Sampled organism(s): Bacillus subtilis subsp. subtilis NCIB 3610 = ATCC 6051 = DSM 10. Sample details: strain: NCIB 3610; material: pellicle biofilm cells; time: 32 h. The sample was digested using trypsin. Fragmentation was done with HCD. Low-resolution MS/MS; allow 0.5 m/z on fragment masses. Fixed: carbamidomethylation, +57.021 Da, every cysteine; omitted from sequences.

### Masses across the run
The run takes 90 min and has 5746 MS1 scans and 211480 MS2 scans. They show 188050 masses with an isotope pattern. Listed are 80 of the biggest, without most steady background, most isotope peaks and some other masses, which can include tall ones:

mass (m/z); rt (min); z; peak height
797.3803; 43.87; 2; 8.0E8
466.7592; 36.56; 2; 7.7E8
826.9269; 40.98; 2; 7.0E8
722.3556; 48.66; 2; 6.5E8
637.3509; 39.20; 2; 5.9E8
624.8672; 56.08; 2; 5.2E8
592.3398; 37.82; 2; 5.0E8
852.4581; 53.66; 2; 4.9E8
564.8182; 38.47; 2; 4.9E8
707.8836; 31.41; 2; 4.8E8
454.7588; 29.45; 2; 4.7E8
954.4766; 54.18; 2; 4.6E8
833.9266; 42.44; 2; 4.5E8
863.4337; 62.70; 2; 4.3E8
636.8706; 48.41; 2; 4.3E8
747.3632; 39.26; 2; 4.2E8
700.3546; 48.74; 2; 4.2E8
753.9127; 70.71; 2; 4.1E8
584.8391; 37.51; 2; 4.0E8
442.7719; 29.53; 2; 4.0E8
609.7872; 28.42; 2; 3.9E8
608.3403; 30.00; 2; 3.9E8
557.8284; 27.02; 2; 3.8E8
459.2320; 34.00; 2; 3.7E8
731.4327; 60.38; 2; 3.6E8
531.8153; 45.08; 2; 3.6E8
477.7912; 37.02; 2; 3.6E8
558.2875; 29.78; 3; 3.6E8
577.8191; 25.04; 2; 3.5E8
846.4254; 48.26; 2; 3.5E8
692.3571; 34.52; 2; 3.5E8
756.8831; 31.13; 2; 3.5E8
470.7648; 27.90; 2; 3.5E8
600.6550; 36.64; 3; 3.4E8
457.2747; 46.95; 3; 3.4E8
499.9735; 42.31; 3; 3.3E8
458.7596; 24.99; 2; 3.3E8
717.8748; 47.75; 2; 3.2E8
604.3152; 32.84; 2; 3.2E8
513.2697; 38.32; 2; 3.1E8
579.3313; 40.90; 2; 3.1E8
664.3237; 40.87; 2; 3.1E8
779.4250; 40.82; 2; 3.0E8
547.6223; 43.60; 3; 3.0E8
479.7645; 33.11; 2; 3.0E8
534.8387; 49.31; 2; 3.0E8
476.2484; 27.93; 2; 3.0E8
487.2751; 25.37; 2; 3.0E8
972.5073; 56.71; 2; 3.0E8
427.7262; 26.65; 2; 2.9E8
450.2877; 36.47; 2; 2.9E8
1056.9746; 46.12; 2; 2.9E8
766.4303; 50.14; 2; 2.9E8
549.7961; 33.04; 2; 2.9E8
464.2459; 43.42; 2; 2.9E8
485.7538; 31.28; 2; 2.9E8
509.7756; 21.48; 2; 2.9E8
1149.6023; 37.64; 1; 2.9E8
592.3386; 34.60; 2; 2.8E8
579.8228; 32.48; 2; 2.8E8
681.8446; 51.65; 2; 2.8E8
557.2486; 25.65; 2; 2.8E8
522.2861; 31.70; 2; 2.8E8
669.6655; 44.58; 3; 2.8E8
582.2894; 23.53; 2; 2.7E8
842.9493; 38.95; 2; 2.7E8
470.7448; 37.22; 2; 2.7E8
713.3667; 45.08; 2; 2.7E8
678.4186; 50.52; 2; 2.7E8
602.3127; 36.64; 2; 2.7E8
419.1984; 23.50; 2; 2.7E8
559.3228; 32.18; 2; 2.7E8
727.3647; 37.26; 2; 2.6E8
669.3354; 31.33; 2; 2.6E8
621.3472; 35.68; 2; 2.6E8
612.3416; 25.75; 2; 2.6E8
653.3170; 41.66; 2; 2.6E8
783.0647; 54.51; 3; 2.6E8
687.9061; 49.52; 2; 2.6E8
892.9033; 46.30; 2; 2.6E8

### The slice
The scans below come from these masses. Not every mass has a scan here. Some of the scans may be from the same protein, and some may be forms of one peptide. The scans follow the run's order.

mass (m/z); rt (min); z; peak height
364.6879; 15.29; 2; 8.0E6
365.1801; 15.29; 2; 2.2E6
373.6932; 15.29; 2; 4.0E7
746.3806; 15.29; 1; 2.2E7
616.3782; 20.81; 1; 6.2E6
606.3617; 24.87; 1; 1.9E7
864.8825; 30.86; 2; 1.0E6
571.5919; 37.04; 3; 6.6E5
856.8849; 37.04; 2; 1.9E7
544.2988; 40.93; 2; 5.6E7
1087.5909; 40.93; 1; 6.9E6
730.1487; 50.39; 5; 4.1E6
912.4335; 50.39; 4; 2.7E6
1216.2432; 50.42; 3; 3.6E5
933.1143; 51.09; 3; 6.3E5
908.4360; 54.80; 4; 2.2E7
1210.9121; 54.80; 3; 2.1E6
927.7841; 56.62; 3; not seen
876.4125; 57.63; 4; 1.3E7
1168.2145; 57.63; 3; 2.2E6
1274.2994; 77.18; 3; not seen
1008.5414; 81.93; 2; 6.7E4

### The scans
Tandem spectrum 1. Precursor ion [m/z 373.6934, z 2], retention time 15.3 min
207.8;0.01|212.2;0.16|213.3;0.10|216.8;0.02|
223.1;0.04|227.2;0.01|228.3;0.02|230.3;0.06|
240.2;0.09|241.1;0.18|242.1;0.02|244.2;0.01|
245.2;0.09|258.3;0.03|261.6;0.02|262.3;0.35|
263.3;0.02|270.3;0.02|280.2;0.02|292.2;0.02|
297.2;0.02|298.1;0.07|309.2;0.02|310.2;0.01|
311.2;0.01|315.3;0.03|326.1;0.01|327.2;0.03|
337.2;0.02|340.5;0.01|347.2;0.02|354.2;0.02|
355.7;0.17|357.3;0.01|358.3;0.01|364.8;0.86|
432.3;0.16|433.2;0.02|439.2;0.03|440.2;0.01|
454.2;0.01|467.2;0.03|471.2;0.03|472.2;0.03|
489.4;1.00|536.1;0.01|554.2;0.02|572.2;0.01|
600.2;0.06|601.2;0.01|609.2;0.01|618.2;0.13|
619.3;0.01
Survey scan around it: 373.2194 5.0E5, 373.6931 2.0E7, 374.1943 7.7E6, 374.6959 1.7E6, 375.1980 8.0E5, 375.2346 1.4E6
Putative peptide: QEGGLSR
Certainty: 0.95
From: Zinc chaperone YciC (yciC, P94400)
Ions assigned:
207.8;0.01 = none|212.2;0.16 = none|213.3;0.10 = none|216.8;0.02 = y4++|
223.1;0.04 = none|227.2;0.01 = none|228.3;0.02 = none|230.3;0.06 = a2|
240.2;0.09 = b2-H2O|241.1;0.18 = b2-NH3|242.1;0.02 = none|244.2;0.01 = none|
245.2;0.09 = y2-NH3 or y5++|258.3;0.03 = b2|261.6;0.02 = none|262.3;0.35 = y2|
263.3;0.02 = none|270.3;0.02 = none|280.2;0.02 = none|292.2;0.02 = none|
297.2;0.02 = none|298.1;0.07 = b3-NH3|309.2;0.02 = none|310.2;0.01 = none|
311.2;0.01 = none|315.3;0.03 = b3|326.1;0.01 = none|327.2;0.03 = none|
337.2;0.02 = none|340.5;0.01 = none|347.2;0.02 = none|354.2;0.02 = b4-H2O|
355.7;0.17 = none|357.3;0.01 = none|358.3;0.01 = none|364.8;0.86 = precursor-H2O++|
432.3;0.16 = y4|433.2;0.02 = y4 iso1|439.2;0.03 = none|440.2;0.01 = none|
454.2;0.01 = none|467.2;0.03 = b5-H2O|471.2;0.03 = y5-H2O|472.2;0.03 = none|
489.4;1.00 = y5|536.1;0.01 = none|554.2;0.02 = none|572.2;0.01 = none|
600.2;0.06 = none|601.2;0.01 = none|609.2;0.01 = none|618.2;0.13 = y6|
619.3;0.01 = y6 iso1

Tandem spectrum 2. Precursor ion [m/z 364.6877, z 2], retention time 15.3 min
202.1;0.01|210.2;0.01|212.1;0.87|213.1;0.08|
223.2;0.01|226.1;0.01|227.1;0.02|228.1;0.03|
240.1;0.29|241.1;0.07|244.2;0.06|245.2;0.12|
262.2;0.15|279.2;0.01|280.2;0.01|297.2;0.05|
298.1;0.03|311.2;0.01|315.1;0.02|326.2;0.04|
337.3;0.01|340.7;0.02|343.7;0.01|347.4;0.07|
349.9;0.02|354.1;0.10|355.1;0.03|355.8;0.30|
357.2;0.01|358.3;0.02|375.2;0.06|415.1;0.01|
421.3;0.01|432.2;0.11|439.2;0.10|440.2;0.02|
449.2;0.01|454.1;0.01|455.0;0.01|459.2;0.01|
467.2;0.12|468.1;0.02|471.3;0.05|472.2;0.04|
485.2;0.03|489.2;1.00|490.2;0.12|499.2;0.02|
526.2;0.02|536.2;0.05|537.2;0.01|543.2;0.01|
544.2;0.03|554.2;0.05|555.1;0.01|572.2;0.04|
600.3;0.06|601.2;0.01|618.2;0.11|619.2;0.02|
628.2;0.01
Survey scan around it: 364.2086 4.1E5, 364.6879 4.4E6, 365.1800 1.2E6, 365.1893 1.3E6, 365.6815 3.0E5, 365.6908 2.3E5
Against scan 1, this peptide measures about 18.01 Da lighter. The peaks in common include scan 1's y2, y4 and y5. Moved by the same mass: scan 1's b2 to 240.1, b3 to 297.2, y6 to 600.3.
Putative peptide: QE(-18.01)GGLSR
Certainty: 0.80
From: Zinc chaperone YciC (yciC, P94400), if the peptide is right
Ions assigned:
202.1;0.01 = none|210.2;0.01 = none|212.1;0.87 = a2|213.1;0.08 = none|
223.2;0.01 = none|226.1;0.01 = none|227.1;0.02 = none|228.1;0.03 = none|
240.1;0.29 = b2|241.1;0.07 = none|244.2;0.06 = y2-H2O|245.2;0.12 = y5++ or y2-NH3|
262.2;0.15 = y2|279.2;0.01 = none|280.2;0.01 = none|297.2;0.05 = b3|
298.1;0.03 = none|311.2;0.01 = none|315.1;0.02 = none|326.2;0.04 = a4|
337.3;0.01 = none|340.7;0.02 = none|343.7;0.01 = none|347.4;0.07 = none|
349.9;0.02 = none|354.1;0.10 = b4|355.1;0.03 = b4 iso1|355.8;0.30 = precursor-H2O++|
357.2;0.01 = none|358.3;0.02 = none|375.2;0.06 = y3|415.1;0.01 = none|
421.3;0.01 = none|432.2;0.11 = y4|439.2;0.10 = a5|440.2;0.02 = none|
449.2;0.01 = none|454.1;0.01 = none|455.0;0.01 = none|459.2;0.01 = none|
467.2;0.12 = b5|468.1;0.02 = b5 iso1|471.3;0.05 = y5-H2O|472.2;0.04 = none|
485.2;0.03 = none|489.2;1.00 = y5|490.2;0.12 = y5 iso1|499.2;0.02 = none|
526.2;0.02 = none|536.2;0.05 = b6-H2O|537.2;0.01 = none|543.2;0.01 = none|
544.2;0.03 = none|554.2;0.05 = b6|555.1;0.01 = b6 iso1|572.2;0.04 = none|
600.3;0.06 = y6|601.2;0.01 = y6 iso1|618.2;0.11 = none|619.2;0.02 = none|
628.2;0.01 = none

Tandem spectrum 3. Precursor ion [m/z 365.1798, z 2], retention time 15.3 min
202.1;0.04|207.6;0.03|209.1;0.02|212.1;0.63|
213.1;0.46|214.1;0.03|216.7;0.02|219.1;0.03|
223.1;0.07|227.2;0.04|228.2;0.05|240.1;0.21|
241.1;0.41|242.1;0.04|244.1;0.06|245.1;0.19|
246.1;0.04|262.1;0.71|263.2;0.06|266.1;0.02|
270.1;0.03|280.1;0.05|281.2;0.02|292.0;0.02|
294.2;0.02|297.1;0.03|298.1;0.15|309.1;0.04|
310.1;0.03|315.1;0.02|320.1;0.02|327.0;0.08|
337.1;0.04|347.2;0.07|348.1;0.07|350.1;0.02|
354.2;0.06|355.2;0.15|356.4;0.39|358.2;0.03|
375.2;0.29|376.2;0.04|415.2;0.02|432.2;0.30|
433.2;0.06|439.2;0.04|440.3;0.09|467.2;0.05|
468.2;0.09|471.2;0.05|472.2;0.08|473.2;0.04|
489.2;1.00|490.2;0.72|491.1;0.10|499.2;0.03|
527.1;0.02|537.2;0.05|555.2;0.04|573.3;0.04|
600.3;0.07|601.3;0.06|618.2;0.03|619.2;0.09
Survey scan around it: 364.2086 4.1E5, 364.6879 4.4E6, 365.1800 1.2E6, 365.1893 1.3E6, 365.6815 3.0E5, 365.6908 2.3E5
Relative to scan 1, this peptide measures about 17.03 Da lighter. The peaks in common include scan 1's y2, y4 and y5. Shifted by that mass: that scan's b2 to 241.1, b3 to 298.1.
Putative peptide: (-17.03)-QEGGLSR
Certainty: 0.99
From: Zinc chaperone YciC (yciC, P94400)
Ions assigned:
202.1;0.04 = none|207.6;0.03 = none|209.1;0.02 = none|212.1;0.63 = none|
213.1;0.46 = none|214.1;0.03 = none|216.7;0.02 = none|219.1;0.03 = none|
223.1;0.07 = none|227.2;0.04 = none|228.2;0.05 = none|240.1;0.21 = none|
241.1;0.41 = b2|242.1;0.04 = none|244.1;0.06 = y2-H2O|245.1;0.19 = y2-NH3 or y5++|
246.1;0.04 = none|262.1;0.71 = y2|263.2;0.06 = none|266.1;0.02 = none|
270.1;0.03 = a3|280.1;0.05 = b3-H2O|281.2;0.02 = none|292.0;0.02 = none|
294.2;0.02 = none|297.1;0.03 = none|298.1;0.15 = b3|309.1;0.04 = none|
310.1;0.03 = none|315.1;0.02 = none|320.1;0.02 = none|327.0;0.08 = none|
337.1;0.04 = b4-H2O|347.2;0.07 = none|348.1;0.07 = none|350.1;0.02 = none|
354.2;0.06 = none|355.2;0.15 = b4|356.4;0.39 = precursor-H2O++|358.2;0.03 = y3-NH3|
375.2;0.29 = y3|376.2;0.04 = y3 iso1|415.2;0.02 = y4-NH3|432.2;0.30 = y4|
433.2;0.06 = y4 iso1|439.2;0.04 = none|440.3;0.09 = none|467.2;0.05 = none|
468.2;0.09 = b5|471.2;0.05 = y5-H2O|472.2;0.08 = y5-NH3|473.2;0.04 = none|
489.2;1.00 = y5|490.2;0.72 = none|491.1;0.10 = none|499.2;0.03 = none|
527.1;0.02 = none|537.2;0.05 = b6-H2O|555.2;0.04 = b6|573.3;0.04 = none|
600.3;0.07 = y6-H2O|601.3;0.06 = none|618.2;0.03 = none|619.2;0.09 = none

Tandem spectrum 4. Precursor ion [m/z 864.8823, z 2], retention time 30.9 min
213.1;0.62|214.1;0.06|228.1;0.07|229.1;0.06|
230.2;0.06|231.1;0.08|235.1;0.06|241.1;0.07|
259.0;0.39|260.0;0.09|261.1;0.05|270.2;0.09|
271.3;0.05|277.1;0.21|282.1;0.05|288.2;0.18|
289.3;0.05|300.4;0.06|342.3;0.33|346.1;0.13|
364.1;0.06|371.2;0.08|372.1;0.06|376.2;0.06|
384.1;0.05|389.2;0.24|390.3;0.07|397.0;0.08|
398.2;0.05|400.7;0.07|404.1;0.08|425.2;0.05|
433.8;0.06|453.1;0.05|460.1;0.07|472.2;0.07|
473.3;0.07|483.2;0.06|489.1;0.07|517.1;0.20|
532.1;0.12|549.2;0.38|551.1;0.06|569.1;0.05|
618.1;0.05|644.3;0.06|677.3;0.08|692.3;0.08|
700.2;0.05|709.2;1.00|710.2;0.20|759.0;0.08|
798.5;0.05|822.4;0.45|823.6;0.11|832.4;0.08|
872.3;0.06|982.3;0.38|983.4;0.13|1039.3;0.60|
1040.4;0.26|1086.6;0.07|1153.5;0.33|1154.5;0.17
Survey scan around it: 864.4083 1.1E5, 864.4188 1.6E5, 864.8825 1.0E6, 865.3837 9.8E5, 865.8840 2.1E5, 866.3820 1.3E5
Putative peptide: LVEM(+15.99)SNGCICCTLR
Certainty: 0.99
From: Zinc chaperone YciC (yciC, P94400)
Ions assigned:
213.1;0.62 = b2|214.1;0.06 = none|228.1;0.07 = none|229.1;0.06 = none|
230.2;0.06 = none|231.1;0.08 = none|235.1;0.06 = none|241.1;0.07 = none|
259.0;0.39 = none|260.0;0.09 = none|261.1;0.05 = none|270.2;0.09 = y2-H2O|
271.3;0.05 = none|277.1;0.21 = none|282.1;0.05 = none|288.2;0.18 = y2|
289.3;0.05 = none|300.4;0.06 = none|342.3;0.33 = b3|346.1;0.13 = none|
364.1;0.06 = none|371.2;0.08 = y3-H2O|372.1;0.06 = none|376.2;0.06 = none|
384.1;0.05 = none|389.2;0.24 = y3|390.3;0.07 = y3 iso1|397.0;0.08 = none|
398.2;0.05 = none|400.7;0.07 = none|404.1;0.08 = none|425.2;0.05 = none|
433.8;0.06 = none|453.1;0.05 = none|460.1;0.07 = none|472.2;0.07 = none|
473.3;0.07 = none|483.2;0.06 = none|489.1;0.07 = b4|517.1;0.20 = none|
532.1;0.12 = y4-NH3|549.2;0.38 = y4|551.1;0.06 = none|569.1;0.05 = none|
618.1;0.05 = none|644.3;0.06 = none|677.3;0.08 = none|692.3;0.08 = y5-NH3|
700.2;0.05 = none|709.2;1.00 = y5|710.2;0.20 = y5 iso1|759.0;0.08 = y12++|
798.5;0.05 = none|822.4;0.45 = y6|823.6;0.11 = none|832.4;0.08 = none|
872.3;0.06 = none|982.3;0.38 = y7|983.4;0.13 = y7 iso1|1039.3;0.60 = y8|
1040.4;0.26 = y8 iso1|1086.6;0.07 = none|1153.5;0.33 = y9|1154.5;0.17 = y9 iso1

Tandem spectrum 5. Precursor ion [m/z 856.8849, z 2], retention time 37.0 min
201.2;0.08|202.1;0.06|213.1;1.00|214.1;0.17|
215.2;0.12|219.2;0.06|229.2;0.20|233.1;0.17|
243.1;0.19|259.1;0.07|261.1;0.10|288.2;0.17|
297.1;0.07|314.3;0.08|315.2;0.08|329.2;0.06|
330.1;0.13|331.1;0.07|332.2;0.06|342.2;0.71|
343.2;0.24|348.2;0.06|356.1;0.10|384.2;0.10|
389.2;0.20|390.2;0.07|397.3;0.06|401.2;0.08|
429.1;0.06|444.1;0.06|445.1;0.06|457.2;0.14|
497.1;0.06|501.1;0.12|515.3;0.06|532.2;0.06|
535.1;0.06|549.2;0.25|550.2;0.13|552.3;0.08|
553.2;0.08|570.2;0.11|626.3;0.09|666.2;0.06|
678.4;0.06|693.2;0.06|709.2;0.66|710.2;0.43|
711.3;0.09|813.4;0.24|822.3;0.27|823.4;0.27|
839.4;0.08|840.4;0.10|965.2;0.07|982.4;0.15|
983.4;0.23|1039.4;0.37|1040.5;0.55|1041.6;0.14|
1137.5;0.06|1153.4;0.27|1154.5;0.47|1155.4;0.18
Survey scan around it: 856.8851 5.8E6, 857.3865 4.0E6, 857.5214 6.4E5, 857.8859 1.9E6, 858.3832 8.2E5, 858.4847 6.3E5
Compared with scan 4, this peptide measures about 15.99 Da lighter. Shared peaks include that scan's y2, y3, y4, y5, y6, y7, y8 and y9.
Putative peptide: LVEMSNGCICCTLR
Certainty: 0.99
From: Zinc chaperone YciC (yciC, P94400)
Ions assigned:
201.2;0.08 = none|202.1;0.06 = none|213.1;1.00 = b2|214.1;0.17 = none|
215.2;0.12 = none|219.2;0.06 = none|229.2;0.20 = none|233.1;0.17 = none|
243.1;0.19 = none|259.1;0.07 = none|261.1;0.10 = none|288.2;0.17 = y2|
297.1;0.07 = none|314.3;0.08 = a3|315.2;0.08 = none|329.2;0.06 = none|
330.1;0.13 = none|331.1;0.07 = none|332.2;0.06 = none|342.2;0.71 = b3|
343.2;0.24 = none|348.2;0.06 = none|356.1;0.10 = none|384.2;0.10 = none|
389.2;0.20 = y3|390.2;0.07 = y3 iso1|397.3;0.06 = none|401.2;0.08 = none|
429.1;0.06 = none|444.1;0.06 = none|445.1;0.06 = a4|457.2;0.14 = none|
497.1;0.06 = none|501.1;0.12 = none|515.3;0.06 = none|532.2;0.06 = none|
535.1;0.06 = none|549.2;0.25 = y4|550.2;0.13 = none|552.3;0.08 = none|
553.2;0.08 = none|570.2;0.11 = none|626.3;0.09 = none|666.2;0.06 = none|
678.4;0.06 = none|693.2;0.06 = none|709.2;0.66 = y5|710.2;0.43 = none|
711.3;0.09 = none|813.4;0.24 = none|822.3;0.27 = y6|823.4;0.27 = none|
839.4;0.08 = none|840.4;0.10 = none|965.2;0.07 = none|982.4;0.15 = y7|
983.4;0.23 = none|1039.4;0.37 = y8|1040.5;0.55 = none|1041.6;0.14 = none|
1137.5;0.06 = none|1153.4;0.27 = y9|1154.5;0.47 = none|1155.4;0.18 = none

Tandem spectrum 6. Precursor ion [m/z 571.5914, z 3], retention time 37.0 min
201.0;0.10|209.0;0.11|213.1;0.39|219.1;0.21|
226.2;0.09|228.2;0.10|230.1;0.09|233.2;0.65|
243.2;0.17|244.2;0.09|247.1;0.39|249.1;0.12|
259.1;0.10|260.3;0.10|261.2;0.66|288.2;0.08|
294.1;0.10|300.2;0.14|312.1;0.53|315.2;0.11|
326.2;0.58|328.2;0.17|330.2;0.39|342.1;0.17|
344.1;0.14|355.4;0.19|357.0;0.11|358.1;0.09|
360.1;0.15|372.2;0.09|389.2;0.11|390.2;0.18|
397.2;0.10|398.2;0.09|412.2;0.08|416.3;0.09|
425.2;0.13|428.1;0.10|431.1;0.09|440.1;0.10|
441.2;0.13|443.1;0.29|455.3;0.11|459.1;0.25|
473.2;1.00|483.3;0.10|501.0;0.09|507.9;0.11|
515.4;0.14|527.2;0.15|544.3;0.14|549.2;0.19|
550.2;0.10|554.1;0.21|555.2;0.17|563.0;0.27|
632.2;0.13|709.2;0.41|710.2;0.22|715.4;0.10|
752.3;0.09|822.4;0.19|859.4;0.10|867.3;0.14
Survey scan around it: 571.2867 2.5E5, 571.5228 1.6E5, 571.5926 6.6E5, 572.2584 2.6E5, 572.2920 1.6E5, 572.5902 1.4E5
Same neutral mass as scan 5, in a different charge state and at about the same time. Shared peaks include that scan's b2, b3, y2, y3, y4, y5 and y6.
Putative peptide: LVEMSNGCICCTLR
Certainty: 0.99
From: Zinc chaperone YciC (yciC, P94400)
Ions assigned:
201.0;0.10 = none|209.0;0.11 = none|213.1;0.39 = b2|219.1;0.21 = none|
226.2;0.09 = none|228.2;0.10 = none|230.1;0.09 = none|233.2;0.65 = none|
243.2;0.17 = none|244.2;0.09 = none|247.1;0.39 = none|249.1;0.12 = none|
259.1;0.10 = none|260.3;0.10 = none|261.2;0.66 = none|288.2;0.08 = y2|
294.1;0.10 = none|300.2;0.14 = none|312.1;0.53 = none|315.2;0.11 = none|
326.2;0.58 = none|328.2;0.17 = none|330.2;0.39 = none|342.1;0.17 = b3|
344.1;0.14 = none|355.4;0.19 = none|357.0;0.11 = none|358.1;0.09 = none|
360.1;0.15 = none|372.2;0.09 = y3-NH3|389.2;0.11 = y3|390.2;0.18 = none|
397.2;0.10 = none|398.2;0.09 = none|412.2;0.08 = none|416.3;0.09 = none|
425.2;0.13 = none|428.1;0.10 = none|431.1;0.09 = none|440.1;0.10 = none|
441.2;0.13 = none|443.1;0.29 = none|455.3;0.11 = none|459.1;0.25 = none|
473.2;1.00 = b4|483.3;0.10 = none|501.0;0.09 = none|507.9;0.11 = none|
515.4;0.14 = none|527.2;0.15 = none|544.3;0.14 = none|549.2;0.19 = y4|
550.2;0.10 = none|554.1;0.21 = none|555.2;0.17 = none|563.0;0.27 = none|
632.2;0.13 = none|709.2;0.41 = y5|710.2;0.22 = y5 iso1|715.4;0.10 = none|
752.3;0.09 = none|822.4;0.19 = y6|859.4;0.10 = none|867.3;0.14 = none

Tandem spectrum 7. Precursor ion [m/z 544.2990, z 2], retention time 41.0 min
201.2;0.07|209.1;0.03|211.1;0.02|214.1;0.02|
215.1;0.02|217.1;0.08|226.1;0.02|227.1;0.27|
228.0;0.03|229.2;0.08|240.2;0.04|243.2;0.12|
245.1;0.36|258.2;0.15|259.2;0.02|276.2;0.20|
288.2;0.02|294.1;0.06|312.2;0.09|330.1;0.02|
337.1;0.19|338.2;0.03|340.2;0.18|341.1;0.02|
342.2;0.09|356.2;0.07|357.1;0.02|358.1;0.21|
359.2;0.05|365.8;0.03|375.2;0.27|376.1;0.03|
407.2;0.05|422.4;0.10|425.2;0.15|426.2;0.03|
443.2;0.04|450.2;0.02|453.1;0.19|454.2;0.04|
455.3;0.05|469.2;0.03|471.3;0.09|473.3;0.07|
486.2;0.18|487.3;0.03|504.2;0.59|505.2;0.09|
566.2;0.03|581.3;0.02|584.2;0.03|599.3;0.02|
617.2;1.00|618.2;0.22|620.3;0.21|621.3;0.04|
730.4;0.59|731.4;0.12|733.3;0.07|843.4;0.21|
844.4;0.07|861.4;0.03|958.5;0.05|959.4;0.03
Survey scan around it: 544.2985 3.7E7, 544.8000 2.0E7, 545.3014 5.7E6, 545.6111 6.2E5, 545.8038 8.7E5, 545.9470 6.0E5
Putative peptide: EDLLIEVEK
Certainty: 0.99
From: Zinc chaperone YciC (yciC, P94400)
Ions assigned:
201.2;0.07 = none|209.1;0.03 = none|211.1;0.02 = none|214.1;0.02 = none|
215.1;0.02 = none|217.1;0.08 = a2|226.1;0.02 = none|227.1;0.27 = b2-H2O|
228.0;0.03 = none|229.2;0.08 = none|240.2;0.04 = none|243.2;0.12 = none|
245.1;0.36 = b2|258.2;0.15 = y2-H2O|259.2;0.02 = none|276.2;0.20 = y2|
288.2;0.02 = none|294.1;0.06 = none|312.2;0.09 = none|330.1;0.02 = a3|
337.1;0.19 = none|338.2;0.03 = none|340.2;0.18 = b3-H2O|341.1;0.02 = none|
342.2;0.09 = none|356.2;0.07 = none|357.1;0.02 = none|358.1;0.21 = b3|
359.2;0.05 = b3 iso1|365.8;0.03 = y6++|375.2;0.27 = y3|376.1;0.03 = y3 iso1|
407.2;0.05 = none|422.4;0.10 = y7++|425.2;0.15 = none|426.2;0.03 = none|
443.2;0.04 = a4|450.2;0.02 = none|453.1;0.19 = b4-H2O|454.2;0.04 = b4-H2O iso1|
455.3;0.05 = none|469.2;0.03 = none|471.3;0.09 = b4|473.3;0.07 = none|
486.2;0.18 = y4-H2O|487.3;0.03 = none|504.2;0.59 = y4|505.2;0.09 = y4 iso1|
566.2;0.03 = b5-H2O|581.3;0.02 = none|584.2;0.03 = b5|599.3;0.02 = y5-H2O|
617.2;1.00 = y5|618.2;0.22 = y5 iso1|620.3;0.21 = none|621.3;0.04 = none|
730.4;0.59 = y6|731.4;0.12 = y6 iso1|733.3;0.07 = none|843.4;0.21 = y7|
844.4;0.07 = y7 iso1|861.4;0.03 = none|958.5;0.05 = y8|959.4;0.03 = y8 iso1

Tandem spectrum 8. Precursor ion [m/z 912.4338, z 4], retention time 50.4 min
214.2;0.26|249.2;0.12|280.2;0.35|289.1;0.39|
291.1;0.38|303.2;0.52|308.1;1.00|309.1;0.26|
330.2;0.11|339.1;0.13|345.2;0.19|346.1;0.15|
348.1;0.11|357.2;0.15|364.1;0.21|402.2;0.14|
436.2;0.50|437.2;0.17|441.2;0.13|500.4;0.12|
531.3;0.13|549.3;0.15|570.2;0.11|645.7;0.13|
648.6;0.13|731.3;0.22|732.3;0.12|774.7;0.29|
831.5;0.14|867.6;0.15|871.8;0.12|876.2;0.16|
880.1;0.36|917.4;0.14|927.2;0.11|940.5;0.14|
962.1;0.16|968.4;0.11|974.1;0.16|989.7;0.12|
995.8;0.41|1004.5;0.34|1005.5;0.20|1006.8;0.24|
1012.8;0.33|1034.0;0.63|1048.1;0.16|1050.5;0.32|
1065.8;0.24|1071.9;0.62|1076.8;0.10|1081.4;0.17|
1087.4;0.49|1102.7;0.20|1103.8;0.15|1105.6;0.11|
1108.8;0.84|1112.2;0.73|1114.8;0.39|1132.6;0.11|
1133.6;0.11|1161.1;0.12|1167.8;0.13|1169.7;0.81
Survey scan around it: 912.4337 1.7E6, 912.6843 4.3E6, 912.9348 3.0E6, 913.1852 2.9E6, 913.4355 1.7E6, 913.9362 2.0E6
Putative peptide: FCQLDTM(+15.99)VTVVDANRFWHDYQSGESLLDRK
Certainty: 0.99
From: Zinc chaperone YciC (yciC, P94400)
Ions assigned:
214.2;0.26 = none|249.2;0.12 = none|280.2;0.35 = a2|289.1;0.39 = none|
291.1;0.38 = none|303.2;0.52 = y2|308.1;1.00 = b2|309.1;0.26 = none|
330.2;0.11 = none|339.1;0.13 = none|345.2;0.19 = none|346.1;0.15 = none|
348.1;0.11 = none|357.2;0.15 = none|364.1;0.21 = none|402.2;0.14 = none|
436.2;0.50 = b3|437.2;0.17 = b3 iso1|441.2;0.13 = none|500.4;0.12 = none|
531.3;0.13 = y4|549.3;0.15 = b4|570.2;0.11 = none|645.7;0.13 = none|
648.6;0.13 = y11++|731.3;0.22 = y6|732.3;0.12 = y6 iso1|774.7;0.29 = none|
831.5;0.14 = none|867.6;0.15 = y14++|871.8;0.12 = none|876.2;0.16 = none|
880.1;0.36 = none|917.4;0.14 = y8|927.2;0.11 = none|940.5;0.14 = none|
962.1;0.16 = none|968.4;0.11 = none|974.1;0.16 = none|989.7;0.12 = none|
995.8;0.41 = none|1004.5;0.34 = y9|1005.5;0.20 = y9 iso1|1006.8;0.24 = none|
1012.8;0.33 = none|1034.0;0.63 = none|1048.1;0.16 = none|1050.5;0.32 = b17++|
1065.8;0.24 = none|1071.9;0.62 = none|1076.8;0.10 = none|1081.4;0.17 = none|
1087.4;0.49 = none|1102.7;0.20 = none|1103.8;0.15 = none|1105.6;0.11 = none|
1108.8;0.84 = none|1112.2;0.73 = none|1114.8;0.39 = none|1132.6;0.11 = y10|
1133.6;0.11 = none|1161.1;0.12 = none|1167.8;0.13 = none|1169.7;0.81 = none

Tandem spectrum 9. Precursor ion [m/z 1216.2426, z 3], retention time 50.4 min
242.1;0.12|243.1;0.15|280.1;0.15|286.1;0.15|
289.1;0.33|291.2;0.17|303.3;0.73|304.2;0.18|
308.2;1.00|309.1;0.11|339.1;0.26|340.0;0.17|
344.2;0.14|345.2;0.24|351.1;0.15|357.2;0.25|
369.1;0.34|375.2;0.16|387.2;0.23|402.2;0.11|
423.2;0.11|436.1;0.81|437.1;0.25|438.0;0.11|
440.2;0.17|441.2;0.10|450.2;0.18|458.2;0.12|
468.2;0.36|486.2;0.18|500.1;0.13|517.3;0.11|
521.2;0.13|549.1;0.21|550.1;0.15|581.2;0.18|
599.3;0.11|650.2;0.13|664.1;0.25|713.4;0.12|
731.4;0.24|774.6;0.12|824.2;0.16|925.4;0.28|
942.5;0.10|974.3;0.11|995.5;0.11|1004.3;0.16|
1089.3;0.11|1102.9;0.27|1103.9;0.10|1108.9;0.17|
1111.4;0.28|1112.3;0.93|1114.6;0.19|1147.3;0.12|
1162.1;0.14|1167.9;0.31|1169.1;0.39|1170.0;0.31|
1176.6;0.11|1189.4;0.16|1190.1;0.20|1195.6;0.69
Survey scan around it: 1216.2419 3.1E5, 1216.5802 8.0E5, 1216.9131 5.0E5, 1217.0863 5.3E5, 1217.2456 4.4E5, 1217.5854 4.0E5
Same neutral mass as scan 8, in a different charge state and at about the same time. Recurring here: that scan's b2, b3, b4, y2, y6 and y9.
Putative peptide: FCQLDTM(+15.99)VTVVDANRFWHDYQSGESLLDRK
Certainty: 0.90
From: Zinc chaperone YciC (yciC, P94400)
Ions assigned:
242.1;0.12 = none|243.1;0.15 = none|280.1;0.15 = a2|286.1;0.15 = y2-NH3|
289.1;0.33 = none|291.2;0.17 = none|303.3;0.73 = y2|304.2;0.18 = none|
308.2;1.00 = b2|309.1;0.11 = none|339.1;0.26 = none|340.0;0.17 = none|
344.2;0.14 = none|345.2;0.24 = none|351.1;0.15 = none|357.2;0.25 = none|
369.1;0.34 = none|375.2;0.16 = none|387.2;0.23 = none|402.2;0.11 = none|
423.2;0.11 = none|436.1;0.81 = b3|437.1;0.25 = b3 iso1|438.0;0.11 = none|
440.2;0.17 = none|441.2;0.10 = none|450.2;0.18 = none|458.2;0.12 = none|
468.2;0.36 = none|486.2;0.18 = none|500.1;0.13 = none|517.3;0.11 = none|
521.2;0.13 = none|549.1;0.21 = b4|550.1;0.15 = none|581.2;0.18 = none|
599.3;0.11 = none|650.2;0.13 = none|664.1;0.25 = b5|713.4;0.12 = y6-H2O or b12++|
731.4;0.24 = y6|774.6;0.12 = y13++|824.2;0.16 = none|925.4;0.28 = none|
942.5;0.10 = none|974.3;0.11 = none|995.5;0.11 = none|1004.3;0.16 = y9|
1089.3;0.11 = none|1102.9;0.27 = none|1103.9;0.10 = none|1108.9;0.17 = none|
1111.4;0.28 = y18++|1112.3;0.93 = b9|1114.6;0.19 = none|1147.3;0.12 = none|
1162.1;0.14 = none|1167.9;0.31 = none|1169.1;0.39 = y19++|1170.0;0.31 = none|
1176.6;0.11 = b19++|1189.4;0.16 = none|1190.1;0.20 = none|1195.6;0.69 = none

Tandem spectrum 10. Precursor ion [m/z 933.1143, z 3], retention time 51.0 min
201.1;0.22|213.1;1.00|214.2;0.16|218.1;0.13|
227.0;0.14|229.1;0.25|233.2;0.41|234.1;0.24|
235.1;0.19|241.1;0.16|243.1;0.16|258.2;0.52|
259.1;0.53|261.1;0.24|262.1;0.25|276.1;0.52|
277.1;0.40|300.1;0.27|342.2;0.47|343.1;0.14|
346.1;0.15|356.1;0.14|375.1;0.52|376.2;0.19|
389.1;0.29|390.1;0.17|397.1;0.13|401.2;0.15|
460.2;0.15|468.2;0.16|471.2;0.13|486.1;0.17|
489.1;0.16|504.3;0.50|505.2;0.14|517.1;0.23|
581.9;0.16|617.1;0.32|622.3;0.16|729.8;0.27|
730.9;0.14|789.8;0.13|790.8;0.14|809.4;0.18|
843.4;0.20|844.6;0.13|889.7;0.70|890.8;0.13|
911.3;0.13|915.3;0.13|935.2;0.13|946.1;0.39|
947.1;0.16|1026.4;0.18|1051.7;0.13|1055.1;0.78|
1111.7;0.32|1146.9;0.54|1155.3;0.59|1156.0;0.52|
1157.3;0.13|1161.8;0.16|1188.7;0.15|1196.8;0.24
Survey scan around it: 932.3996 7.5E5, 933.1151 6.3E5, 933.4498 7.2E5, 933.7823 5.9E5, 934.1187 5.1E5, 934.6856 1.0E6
Compared with scan 4, the neutral mass is about 1068.57 Da heavier. Shared peaks include scan 4's b2, b3 and b4.
Putative peptide: LVEM(+15.99)SNGCICCTLREDLLIEVEK
Certainty: 0.99
From: Zinc chaperone YciC (yciC, P94400)
Ions assigned:
201.1;0.22 = none|213.1;1.00 = b2|214.2;0.16 = none|218.1;0.13 = none|
227.0;0.14 = none|229.1;0.25 = none|233.2;0.41 = none|234.1;0.24 = none|
235.1;0.19 = none|241.1;0.16 = none|243.1;0.16 = none|258.2;0.52 = none|
259.1;0.53 = y2-NH3|261.1;0.24 = none|262.1;0.25 = none|276.1;0.52 = y2|
277.1;0.40 = none|300.1;0.27 = none|342.2;0.47 = b3|343.1;0.14 = none|
346.1;0.15 = none|356.1;0.14 = none|375.1;0.52 = y3|376.2;0.19 = y3 iso1|
389.1;0.29 = none|390.1;0.17 = none|397.1;0.13 = none|401.2;0.15 = none|
460.2;0.15 = none|468.2;0.16 = none|471.2;0.13 = b4-H2O|486.1;0.17 = none|
489.1;0.16 = b4|504.3;0.50 = y4|505.2;0.14 = y4 iso1|517.1;0.23 = none|
581.9;0.16 = none|617.1;0.32 = none|622.3;0.16 = y10++|729.8;0.27 = y12++|
730.9;0.14 = none|789.8;0.13 = none|790.8;0.14 = none|809.4;0.18 = y13++|
843.4;0.20 = y7|844.6;0.13 = y7 iso1|889.7;0.70 = y14++|890.8;0.13 = none|
911.3;0.13 = none|915.3;0.13 = none|935.2;0.13 = none|946.1;0.39 = y15++|
947.1;0.16 = none|1026.4;0.18 = none|1051.7;0.13 = none|1055.1;0.78 = none|
1111.7;0.32 = y18++|1146.9;0.54 = none|1155.3;0.59 = y19++|1156.0;0.52 = none|
1157.3;0.13 = none|1161.8;0.16 = none|1188.7;0.15 = none|1196.8;0.24 = none

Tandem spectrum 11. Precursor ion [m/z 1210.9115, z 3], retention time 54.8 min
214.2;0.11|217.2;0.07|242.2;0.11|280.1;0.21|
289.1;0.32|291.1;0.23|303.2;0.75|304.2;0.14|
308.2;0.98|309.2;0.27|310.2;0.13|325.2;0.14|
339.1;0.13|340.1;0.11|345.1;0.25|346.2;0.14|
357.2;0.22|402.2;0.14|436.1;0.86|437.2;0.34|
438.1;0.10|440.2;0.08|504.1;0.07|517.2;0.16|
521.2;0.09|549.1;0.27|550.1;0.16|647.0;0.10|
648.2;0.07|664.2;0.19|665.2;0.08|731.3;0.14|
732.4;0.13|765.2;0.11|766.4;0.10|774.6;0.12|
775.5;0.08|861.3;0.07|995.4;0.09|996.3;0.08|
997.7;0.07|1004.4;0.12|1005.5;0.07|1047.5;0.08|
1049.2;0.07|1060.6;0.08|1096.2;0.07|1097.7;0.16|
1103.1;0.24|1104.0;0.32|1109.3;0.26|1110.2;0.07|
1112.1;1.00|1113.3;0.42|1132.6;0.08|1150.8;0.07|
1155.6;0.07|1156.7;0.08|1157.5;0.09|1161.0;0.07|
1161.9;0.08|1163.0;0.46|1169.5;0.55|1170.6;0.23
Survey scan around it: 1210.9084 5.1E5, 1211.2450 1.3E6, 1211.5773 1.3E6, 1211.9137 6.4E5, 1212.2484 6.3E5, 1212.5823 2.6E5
Relative to scan 9, the neutral mass is about 15.99 Da lighter. The peaks in common include scan 9's b3, b4, b5, y2, y6, y9, y13++ and y19++. Shifted by that mass: that scan's b9 to 1096.2.
Putative peptide: FCQLDTMVTVVDANRFWHDYQSGESLLDRK
Certainty: 0.90
From: Zinc chaperone YciC (yciC, P94400)
Ions assigned:
214.2;0.11 = none|217.2;0.07 = none|242.2;0.11 = none|280.1;0.21 = a2|
289.1;0.32 = none|291.1;0.23 = none|303.2;0.75 = y2|304.2;0.14 = none|
308.2;0.98 = b2|309.2;0.27 = none|310.2;0.13 = none|325.2;0.14 = none|
339.1;0.13 = none|340.1;0.11 = none|345.1;0.25 = none|346.2;0.14 = none|
357.2;0.22 = none|402.2;0.14 = none|436.1;0.86 = b3|437.2;0.34 = b3 iso1|
438.1;0.10 = none|440.2;0.08 = none|504.1;0.07 = none|517.2;0.16 = none|
521.2;0.09 = none|549.1;0.27 = b4|550.1;0.16 = none|647.0;0.10 = none|
648.2;0.07 = none|664.2;0.19 = b5|665.2;0.08 = b5 iso1|731.3;0.14 = y6|
732.4;0.13 = none|765.2;0.11 = b6|766.4;0.10 = none|774.6;0.12 = y13++|
775.5;0.08 = none|861.3;0.07 = none|995.4;0.09 = b8|996.3;0.08 = none|
997.7;0.07 = none|1004.4;0.12 = y9|1005.5;0.07 = y9 iso1|1047.5;0.08 = none|
1049.2;0.07 = none|1060.6;0.08 = none|1096.2;0.07 = b9|1097.7;0.16 = none|
1103.1;0.24 = none|1104.0;0.32 = none|1109.3;0.26 = none|1110.2;0.07 = none|
1112.1;1.00 = none|1113.3;0.42 = none|1132.6;0.08 = y10|1150.8;0.07 = none|
1155.6;0.07 = none|1156.7;0.08 = none|1157.5;0.09 = none|1161.0;0.07 = none|
1161.9;0.08 = none|1163.0;0.46 = none|1169.5;0.55 = y19++|1170.6;0.23 = none

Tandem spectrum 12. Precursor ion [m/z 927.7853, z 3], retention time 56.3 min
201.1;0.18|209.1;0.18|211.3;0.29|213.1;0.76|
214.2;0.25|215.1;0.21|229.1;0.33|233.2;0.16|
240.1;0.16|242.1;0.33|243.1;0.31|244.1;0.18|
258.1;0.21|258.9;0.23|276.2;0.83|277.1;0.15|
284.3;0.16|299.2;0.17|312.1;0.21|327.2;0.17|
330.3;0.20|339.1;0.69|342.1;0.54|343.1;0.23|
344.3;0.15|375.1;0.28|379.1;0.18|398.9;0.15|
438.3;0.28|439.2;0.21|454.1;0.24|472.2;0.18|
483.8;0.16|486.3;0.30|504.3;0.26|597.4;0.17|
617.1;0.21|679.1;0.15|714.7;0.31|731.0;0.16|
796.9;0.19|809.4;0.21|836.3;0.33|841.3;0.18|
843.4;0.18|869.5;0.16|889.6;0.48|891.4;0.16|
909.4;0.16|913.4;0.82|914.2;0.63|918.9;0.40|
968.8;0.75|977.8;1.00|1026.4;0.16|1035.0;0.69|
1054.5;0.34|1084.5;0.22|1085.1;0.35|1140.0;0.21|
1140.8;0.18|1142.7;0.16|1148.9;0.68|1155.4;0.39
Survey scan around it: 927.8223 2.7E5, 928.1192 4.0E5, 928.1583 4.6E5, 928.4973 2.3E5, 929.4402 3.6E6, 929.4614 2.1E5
Against scan 10, this peptide measures about 15.99 Da lighter. Recurring here: scan 10's b3, y2, y3, y4, y7, y13++, y14++ and y19++.
Putative peptide: LVEMSNGCICCTLREDLLIEVEK
Certainty: 0.99
From: Zinc chaperone YciC (yciC, P94400)
Ions assigned:
201.1;0.18 = none|209.1;0.18 = none|211.3;0.29 = none|213.1;0.76 = b2|
214.2;0.25 = none|215.1;0.21 = none|229.1;0.33 = none|233.2;0.16 = none|
240.1;0.16 = none|242.1;0.33 = none|243.1;0.31 = none|244.1;0.18 = none|
258.1;0.21 = y2-H2O|258.9;0.23 = none|276.2;0.83 = y2|277.1;0.15 = none|
284.3;0.16 = none|299.2;0.17 = none|312.1;0.21 = none|327.2;0.17 = none|
330.3;0.20 = none|339.1;0.69 = none|342.1;0.54 = b3|343.1;0.23 = none|
344.3;0.15 = none|375.1;0.28 = y3|379.1;0.18 = none|398.9;0.15 = none|
438.3;0.28 = none|439.2;0.21 = none|454.1;0.24 = none|472.2;0.18 = none|
483.8;0.16 = none|486.3;0.30 = none|504.3;0.26 = y4|597.4;0.17 = none|
617.1;0.21 = none|679.1;0.15 = y11++|714.7;0.31 = none|731.0;0.16 = none|
796.9;0.19 = none|809.4;0.21 = y13++|836.3;0.33 = none|841.3;0.18 = none|
843.4;0.18 = y7|869.5;0.16 = none|889.6;0.48 = y14++|891.4;0.16 = b8|
909.4;0.16 = none|913.4;0.82 = none|914.2;0.63 = none|918.9;0.40 = none|
968.8;0.75 = none|977.8;1.00 = none|1026.4;0.16 = b17++ or y16++|1035.0;0.69 = none|
1054.5;0.34 = y17++|1084.5;0.22 = none|1085.1;0.35 = none|1140.0;0.21 = b19++|
1140.8;0.18 = none|1142.7;0.16 = none|1148.9;0.68 = none|1155.4;0.39 = y19++

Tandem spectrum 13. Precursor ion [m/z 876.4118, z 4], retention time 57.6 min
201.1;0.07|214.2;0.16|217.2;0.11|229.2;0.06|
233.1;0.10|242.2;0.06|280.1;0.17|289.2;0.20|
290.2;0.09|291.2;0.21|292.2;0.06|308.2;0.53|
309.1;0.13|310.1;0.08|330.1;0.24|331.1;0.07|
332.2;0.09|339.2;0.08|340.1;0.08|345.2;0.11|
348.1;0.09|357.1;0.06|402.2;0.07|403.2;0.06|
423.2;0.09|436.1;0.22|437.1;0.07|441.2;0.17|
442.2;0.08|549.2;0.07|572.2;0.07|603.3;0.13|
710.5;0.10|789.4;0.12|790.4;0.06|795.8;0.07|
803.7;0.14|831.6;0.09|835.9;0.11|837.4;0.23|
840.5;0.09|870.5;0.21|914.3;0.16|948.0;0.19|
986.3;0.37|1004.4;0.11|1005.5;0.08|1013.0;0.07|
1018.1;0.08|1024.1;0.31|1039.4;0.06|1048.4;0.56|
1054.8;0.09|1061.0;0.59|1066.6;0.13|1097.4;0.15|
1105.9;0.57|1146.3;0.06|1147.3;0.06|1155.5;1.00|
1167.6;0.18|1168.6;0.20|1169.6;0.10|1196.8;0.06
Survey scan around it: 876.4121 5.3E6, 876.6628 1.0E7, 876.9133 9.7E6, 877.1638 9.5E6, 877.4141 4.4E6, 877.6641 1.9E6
Compared with scan 11, the neutral mass is about 128.09 Da lighter. Shared peaks include scan 11's b2, b3 and b4. Shifted by that mass, divided by the ion's charge: scan 11's y6 to 603.3 (y5 here), y10 to 1004.4 (y9 here), y13++ to 710.5 (y12++ here).
Putative peptide: FCQLDTMVTVVDANRFWHDYQSGESLLDR
Certainty: 0.90
From: Zinc chaperone YciC (yciC, P94400)
Ions assigned:
201.1;0.07 = none|214.2;0.16 = none|217.2;0.11 = none|229.2;0.06 = none|
233.1;0.10 = none|242.2;0.06 = none|280.1;0.17 = a2|289.2;0.20 = none|
290.2;0.09 = none|291.2;0.21 = none|292.2;0.06 = none|308.2;0.53 = b2|
309.1;0.13 = none|310.1;0.08 = none|330.1;0.24 = none|331.1;0.07 = none|
332.2;0.09 = none|339.2;0.08 = none|340.1;0.08 = none|345.2;0.11 = none|
348.1;0.09 = none|357.1;0.06 = none|402.2;0.07 = none|403.2;0.06 = none|
423.2;0.09 = none|436.1;0.22 = b3|437.1;0.07 = b3 iso1|441.2;0.17 = none|
442.2;0.08 = none|549.2;0.07 = b4|572.2;0.07 = none|603.3;0.13 = y5|
710.5;0.10 = y12++|789.4;0.12 = y7|790.4;0.06 = y7 iso1|795.8;0.07 = none|
803.7;0.14 = none|831.6;0.09 = none|835.9;0.11 = none|837.4;0.23 = none|
840.5;0.09 = none|870.5;0.21 = none|914.3;0.16 = none|948.0;0.19 = none|
986.3;0.37 = none|1004.4;0.11 = y9|1005.5;0.08 = y9 iso1|1013.0;0.07 = none|
1018.1;0.08 = none|1024.1;0.31 = none|1039.4;0.06 = none|1048.4;0.56 = none|
1054.8;0.09 = none|1061.0;0.59 = none|1066.6;0.13 = none|1097.4;0.15 = none|
1105.9;0.57 = none|1146.3;0.06 = none|1147.3;0.06 = none|1155.5;1.00 = none|
1167.6;0.18 = y10|1168.6;0.20 = b19++|1169.6;0.10 = none|1196.8;0.06 = none

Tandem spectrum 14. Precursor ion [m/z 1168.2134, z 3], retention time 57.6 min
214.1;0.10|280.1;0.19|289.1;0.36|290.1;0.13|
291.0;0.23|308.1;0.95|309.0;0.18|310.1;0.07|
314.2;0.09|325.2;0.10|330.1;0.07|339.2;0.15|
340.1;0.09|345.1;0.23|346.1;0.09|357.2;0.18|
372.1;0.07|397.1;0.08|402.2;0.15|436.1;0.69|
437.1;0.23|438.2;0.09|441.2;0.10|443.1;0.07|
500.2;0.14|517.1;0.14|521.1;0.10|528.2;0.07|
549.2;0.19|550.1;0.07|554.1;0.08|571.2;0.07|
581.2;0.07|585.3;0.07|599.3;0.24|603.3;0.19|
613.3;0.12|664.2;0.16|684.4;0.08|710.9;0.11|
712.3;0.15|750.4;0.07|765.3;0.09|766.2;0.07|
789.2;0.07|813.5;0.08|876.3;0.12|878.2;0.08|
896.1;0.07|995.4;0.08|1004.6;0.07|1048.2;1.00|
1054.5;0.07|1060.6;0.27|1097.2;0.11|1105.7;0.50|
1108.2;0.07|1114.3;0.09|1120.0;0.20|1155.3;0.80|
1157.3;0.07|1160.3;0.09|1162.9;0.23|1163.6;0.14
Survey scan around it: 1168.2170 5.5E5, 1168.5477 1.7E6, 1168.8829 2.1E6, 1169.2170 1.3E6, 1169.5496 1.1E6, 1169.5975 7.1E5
The same neutral mass as scan 13, at another charge and at about the same time. The peaks in common include that scan's b2, b3, b4, y5 and y9.
Putative peptide: FCQLDTMVTVVDANRFWHDYQSGESLLDR
Certainty: 0.90
From: Zinc chaperone YciC (yciC, P94400)
Ions assigned:
214.1;0.10 = none|280.1;0.19 = a2|289.1;0.36 = none|290.1;0.13 = y2|
291.0;0.23 = none|308.1;0.95 = b2|309.0;0.18 = none|310.1;0.07 = none|
314.2;0.09 = none|325.2;0.10 = none|330.1;0.07 = none|339.2;0.15 = none|
340.1;0.09 = none|345.1;0.23 = none|346.1;0.09 = none|357.2;0.18 = none|
372.1;0.07 = none|397.1;0.08 = none|402.2;0.15 = none|436.1;0.69 = b3|
437.1;0.23 = b3 iso1|438.2;0.09 = none|441.2;0.10 = none|443.1;0.07 = none|
500.2;0.14 = none|517.1;0.14 = none|521.1;0.10 = none|528.2;0.07 = none|
549.2;0.19 = b4|550.1;0.07 = b4 iso1|554.1;0.08 = none|571.2;0.07 = none|
581.2;0.07 = none|585.3;0.07 = y5-H2O|599.3;0.24 = none|603.3;0.19 = y5|
613.3;0.12 = none|664.2;0.16 = b5|684.4;0.08 = none|710.9;0.11 = none|
712.3;0.15 = none|750.4;0.07 = none|765.3;0.09 = b6|766.2;0.07 = none|
789.2;0.07 = none|813.5;0.08 = none|876.3;0.12 = y8 or b15++|878.2;0.08 = none|
896.1;0.07 = none|995.4;0.08 = b8|1004.6;0.07 = y9|1048.2;1.00 = none|
1054.5;0.07 = none|1060.6;0.27 = none|1097.2;0.11 = none|1105.7;0.50 = none|
1108.2;0.07 = none|1114.3;0.09 = none|1120.0;0.20 = none|1155.3;0.80 = none|
1157.3;0.07 = none|1160.3;0.09 = none|1162.9;0.23 = none|1163.6;0.14 = none

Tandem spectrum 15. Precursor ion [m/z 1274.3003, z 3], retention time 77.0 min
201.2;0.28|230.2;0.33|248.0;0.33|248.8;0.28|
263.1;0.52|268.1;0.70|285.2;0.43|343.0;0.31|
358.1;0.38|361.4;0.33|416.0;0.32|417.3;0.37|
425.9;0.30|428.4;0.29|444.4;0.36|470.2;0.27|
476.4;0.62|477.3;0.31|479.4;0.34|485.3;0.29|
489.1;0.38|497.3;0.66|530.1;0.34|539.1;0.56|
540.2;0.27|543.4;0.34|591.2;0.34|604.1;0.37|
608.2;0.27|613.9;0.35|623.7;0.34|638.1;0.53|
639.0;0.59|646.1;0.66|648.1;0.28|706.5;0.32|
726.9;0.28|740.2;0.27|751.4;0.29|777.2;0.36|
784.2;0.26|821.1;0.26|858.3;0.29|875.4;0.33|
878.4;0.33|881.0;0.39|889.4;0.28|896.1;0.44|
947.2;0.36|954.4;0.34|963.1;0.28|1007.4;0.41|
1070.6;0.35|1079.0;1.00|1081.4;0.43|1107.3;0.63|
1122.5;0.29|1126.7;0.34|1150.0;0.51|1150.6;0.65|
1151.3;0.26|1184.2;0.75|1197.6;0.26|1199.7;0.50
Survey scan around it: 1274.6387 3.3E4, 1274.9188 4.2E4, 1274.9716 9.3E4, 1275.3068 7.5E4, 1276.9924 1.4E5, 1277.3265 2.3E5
Putative peptide: FDYIVIESTGISEPIPVAQTFSYIDEEMGIDLTK
Certainty: 0.90
From: Zinc chaperone YciC (yciC, P94400)
Ions assigned:
201.2;0.28 = none|230.2;0.33 = none|248.0;0.33 = y2|248.8;0.28 = none|
263.1;0.52 = b2|268.1;0.70 = none|285.2;0.43 = none|343.0;0.31 = none|
358.1;0.38 = none|361.4;0.33 = none|416.0;0.32 = none|417.3;0.37 = none|
425.9;0.30 = b3|428.4;0.29 = none|444.4;0.36 = none|470.2;0.27 = none|
476.4;0.62 = y4|477.3;0.31 = none|479.4;0.34 = none|485.3;0.29 = none|
489.1;0.38 = none|497.3;0.66 = none|530.1;0.34 = none|539.1;0.56 = b4|
540.2;0.27 = b4 iso1|543.4;0.34 = none|591.2;0.34 = none|604.1;0.37 = none|
608.2;0.27 = none|613.9;0.35 = none|623.7;0.34 = none|638.1;0.53 = b5|
639.0;0.59 = none|646.1;0.66 = y6|648.1;0.28 = none|706.5;0.32 = none|
726.9;0.28 = none|740.2;0.27 = none|751.4;0.29 = b6|777.2;0.36 = y7|
784.2;0.26 = none|821.1;0.26 = none|858.3;0.29 = none|875.4;0.33 = none|
878.4;0.33 = none|881.0;0.39 = none|889.4;0.28 = y8-NH3|896.1;0.44 = none|
947.2;0.36 = none|954.4;0.34 = none|963.1;0.28 = none|1007.4;0.41 = none|
1070.6;0.35 = none|1079.0;1.00 = y19++|1081.4;0.43 = b20++|1107.3;0.63 = none|
1122.5;0.29 = none|1126.7;0.34 = none|1150.0;0.51 = none|1150.6;0.65 = y10|
1151.3;0.26 = none|1184.2;0.75 = y21++|1197.6;0.26 = none|1199.7;0.50 = none

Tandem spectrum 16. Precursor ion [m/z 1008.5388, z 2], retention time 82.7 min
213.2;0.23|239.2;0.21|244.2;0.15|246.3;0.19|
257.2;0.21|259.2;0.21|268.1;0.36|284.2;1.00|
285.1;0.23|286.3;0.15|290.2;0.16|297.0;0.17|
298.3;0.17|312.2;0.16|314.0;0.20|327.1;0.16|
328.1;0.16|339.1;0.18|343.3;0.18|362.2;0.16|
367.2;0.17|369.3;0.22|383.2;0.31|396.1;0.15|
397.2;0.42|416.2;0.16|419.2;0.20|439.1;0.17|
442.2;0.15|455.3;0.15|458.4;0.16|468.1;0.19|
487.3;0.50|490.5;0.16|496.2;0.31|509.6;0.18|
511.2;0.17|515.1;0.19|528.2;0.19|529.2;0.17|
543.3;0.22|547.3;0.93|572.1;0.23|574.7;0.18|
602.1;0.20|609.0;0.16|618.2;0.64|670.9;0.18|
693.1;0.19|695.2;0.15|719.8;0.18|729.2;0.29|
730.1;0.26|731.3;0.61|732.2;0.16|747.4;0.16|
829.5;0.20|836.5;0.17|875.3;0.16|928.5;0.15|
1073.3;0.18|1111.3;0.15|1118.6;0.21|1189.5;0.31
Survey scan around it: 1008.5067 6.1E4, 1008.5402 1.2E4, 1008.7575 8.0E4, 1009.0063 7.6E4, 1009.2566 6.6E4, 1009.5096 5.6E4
Putative peptide: IAVIVNDM(+15.99)SEVNIDAGLVK
Certainty: 0.99
From: Zinc chaperone YciC (yciC, P94400)
Ions assigned:
213.2;0.23 = none|239.2;0.21 = none|244.2;0.15 = none|246.3;0.19 = y2|
257.2;0.21 = none|259.2;0.21 = none|268.1;0.36 = none|284.2;1.00 = b3|
285.1;0.23 = none|286.3;0.15 = none|290.2;0.16 = none|297.0;0.17 = none|
298.3;0.17 = none|312.2;0.16 = none|314.0;0.20 = none|327.1;0.16 = none|
328.1;0.16 = none|339.1;0.18 = none|343.3;0.18 = none|362.2;0.16 = none|
367.2;0.17 = none|369.3;0.22 = a4|383.2;0.31 = none|396.1;0.15 = none|
397.2;0.42 = b4|416.2;0.16 = y4|419.2;0.20 = none|439.1;0.17 = none|
442.2;0.15 = none|455.3;0.15 = none|458.4;0.16 = none|468.1;0.19 = none|
487.3;0.50 = y5|490.5;0.16 = none|496.2;0.31 = b5|509.6;0.18 = none|
511.2;0.17 = none|515.1;0.19 = none|528.2;0.19 = none|529.2;0.17 = none|
543.3;0.22 = none|547.3;0.93 = none|572.1;0.23 = none|574.7;0.18 = none|
602.1;0.20 = y6|609.0;0.16 = none|618.2;0.64 = none|670.9;0.18 = none|
693.1;0.19 = none|695.2;0.15 = none|719.8;0.18 = none|729.2;0.29 = none|
730.1;0.26 = none|731.3;0.61 = none|732.2;0.16 = none|747.4;0.16 = none|
829.5;0.20 = y8|836.5;0.17 = none|875.3;0.16 = none|928.5;0.15 = y9|
1073.3;0.18 = none|1111.3;0.15 = none|1118.6;0.21 = none|1189.5;0.31 = none

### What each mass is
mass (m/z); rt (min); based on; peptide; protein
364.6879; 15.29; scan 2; QE(-18.01)GGLSR (uncertain); yciC, if the peptide is right
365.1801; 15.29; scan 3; (-17.03)-QEGGLSR; yciC
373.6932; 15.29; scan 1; QEGGLSR; yciC
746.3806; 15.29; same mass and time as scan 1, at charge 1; QEGGLSR; yciC
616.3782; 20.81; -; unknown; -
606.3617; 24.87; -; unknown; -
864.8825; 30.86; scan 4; LVEM(+15.99)SNGCICCTLR; yciC
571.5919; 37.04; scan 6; LVEMSNGCICCTLR; yciC
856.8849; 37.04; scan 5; LVEMSNGCICCTLR; yciC
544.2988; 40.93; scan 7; EDLLIEVEK; yciC
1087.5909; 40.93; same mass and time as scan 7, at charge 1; EDLLIEVEK; yciC
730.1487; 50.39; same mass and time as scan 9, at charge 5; FCQLDTM(+15.99)VTVVDANRFWHDYQSGESLLDRK; yciC
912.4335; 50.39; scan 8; FCQLDTM(+15.99)VTVVDANRFWHDYQSGESLLDRK; yciC
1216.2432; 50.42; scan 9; FCQLDTM(+15.99)VTVVDANRFWHDYQSGESLLDRK; yciC
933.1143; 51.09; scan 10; LVEM(+15.99)SNGCICCTLREDLLIEVEK; yciC
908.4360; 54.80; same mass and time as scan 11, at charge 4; FCQLDTMVTVVDANRFWHDYQSGESLLDRK; yciC
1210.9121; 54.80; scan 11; FCQLDTMVTVVDANRFWHDYQSGESLLDRK; yciC
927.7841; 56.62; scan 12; LVEMSNGCICCTLREDLLIEVEK; yciC
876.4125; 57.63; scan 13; FCQLDTMVTVVDANRFWHDYQSGESLLDR; yciC
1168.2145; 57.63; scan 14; FCQLDTMVTVVDANRFWHDYQSGESLLDR; yciC
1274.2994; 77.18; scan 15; FDYIVIESTGISEPIPVAQTFSYIDEEMGIDLTK; yciC
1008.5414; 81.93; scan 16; IAVIVNDM(+15.99)SEVNIDAGLVK; yciC

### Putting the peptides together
- Scans 1, 3, 4, 5, 6, 7, 8, 9, 10, 11, 12, 13, 14, 15 and 16: 8 peptides of Zinc chaperone YciC (yciC, P94400). These scans cover residues 33-58, 63-85 and 92-155 of its 397 residues. Scan 2 may belong here too.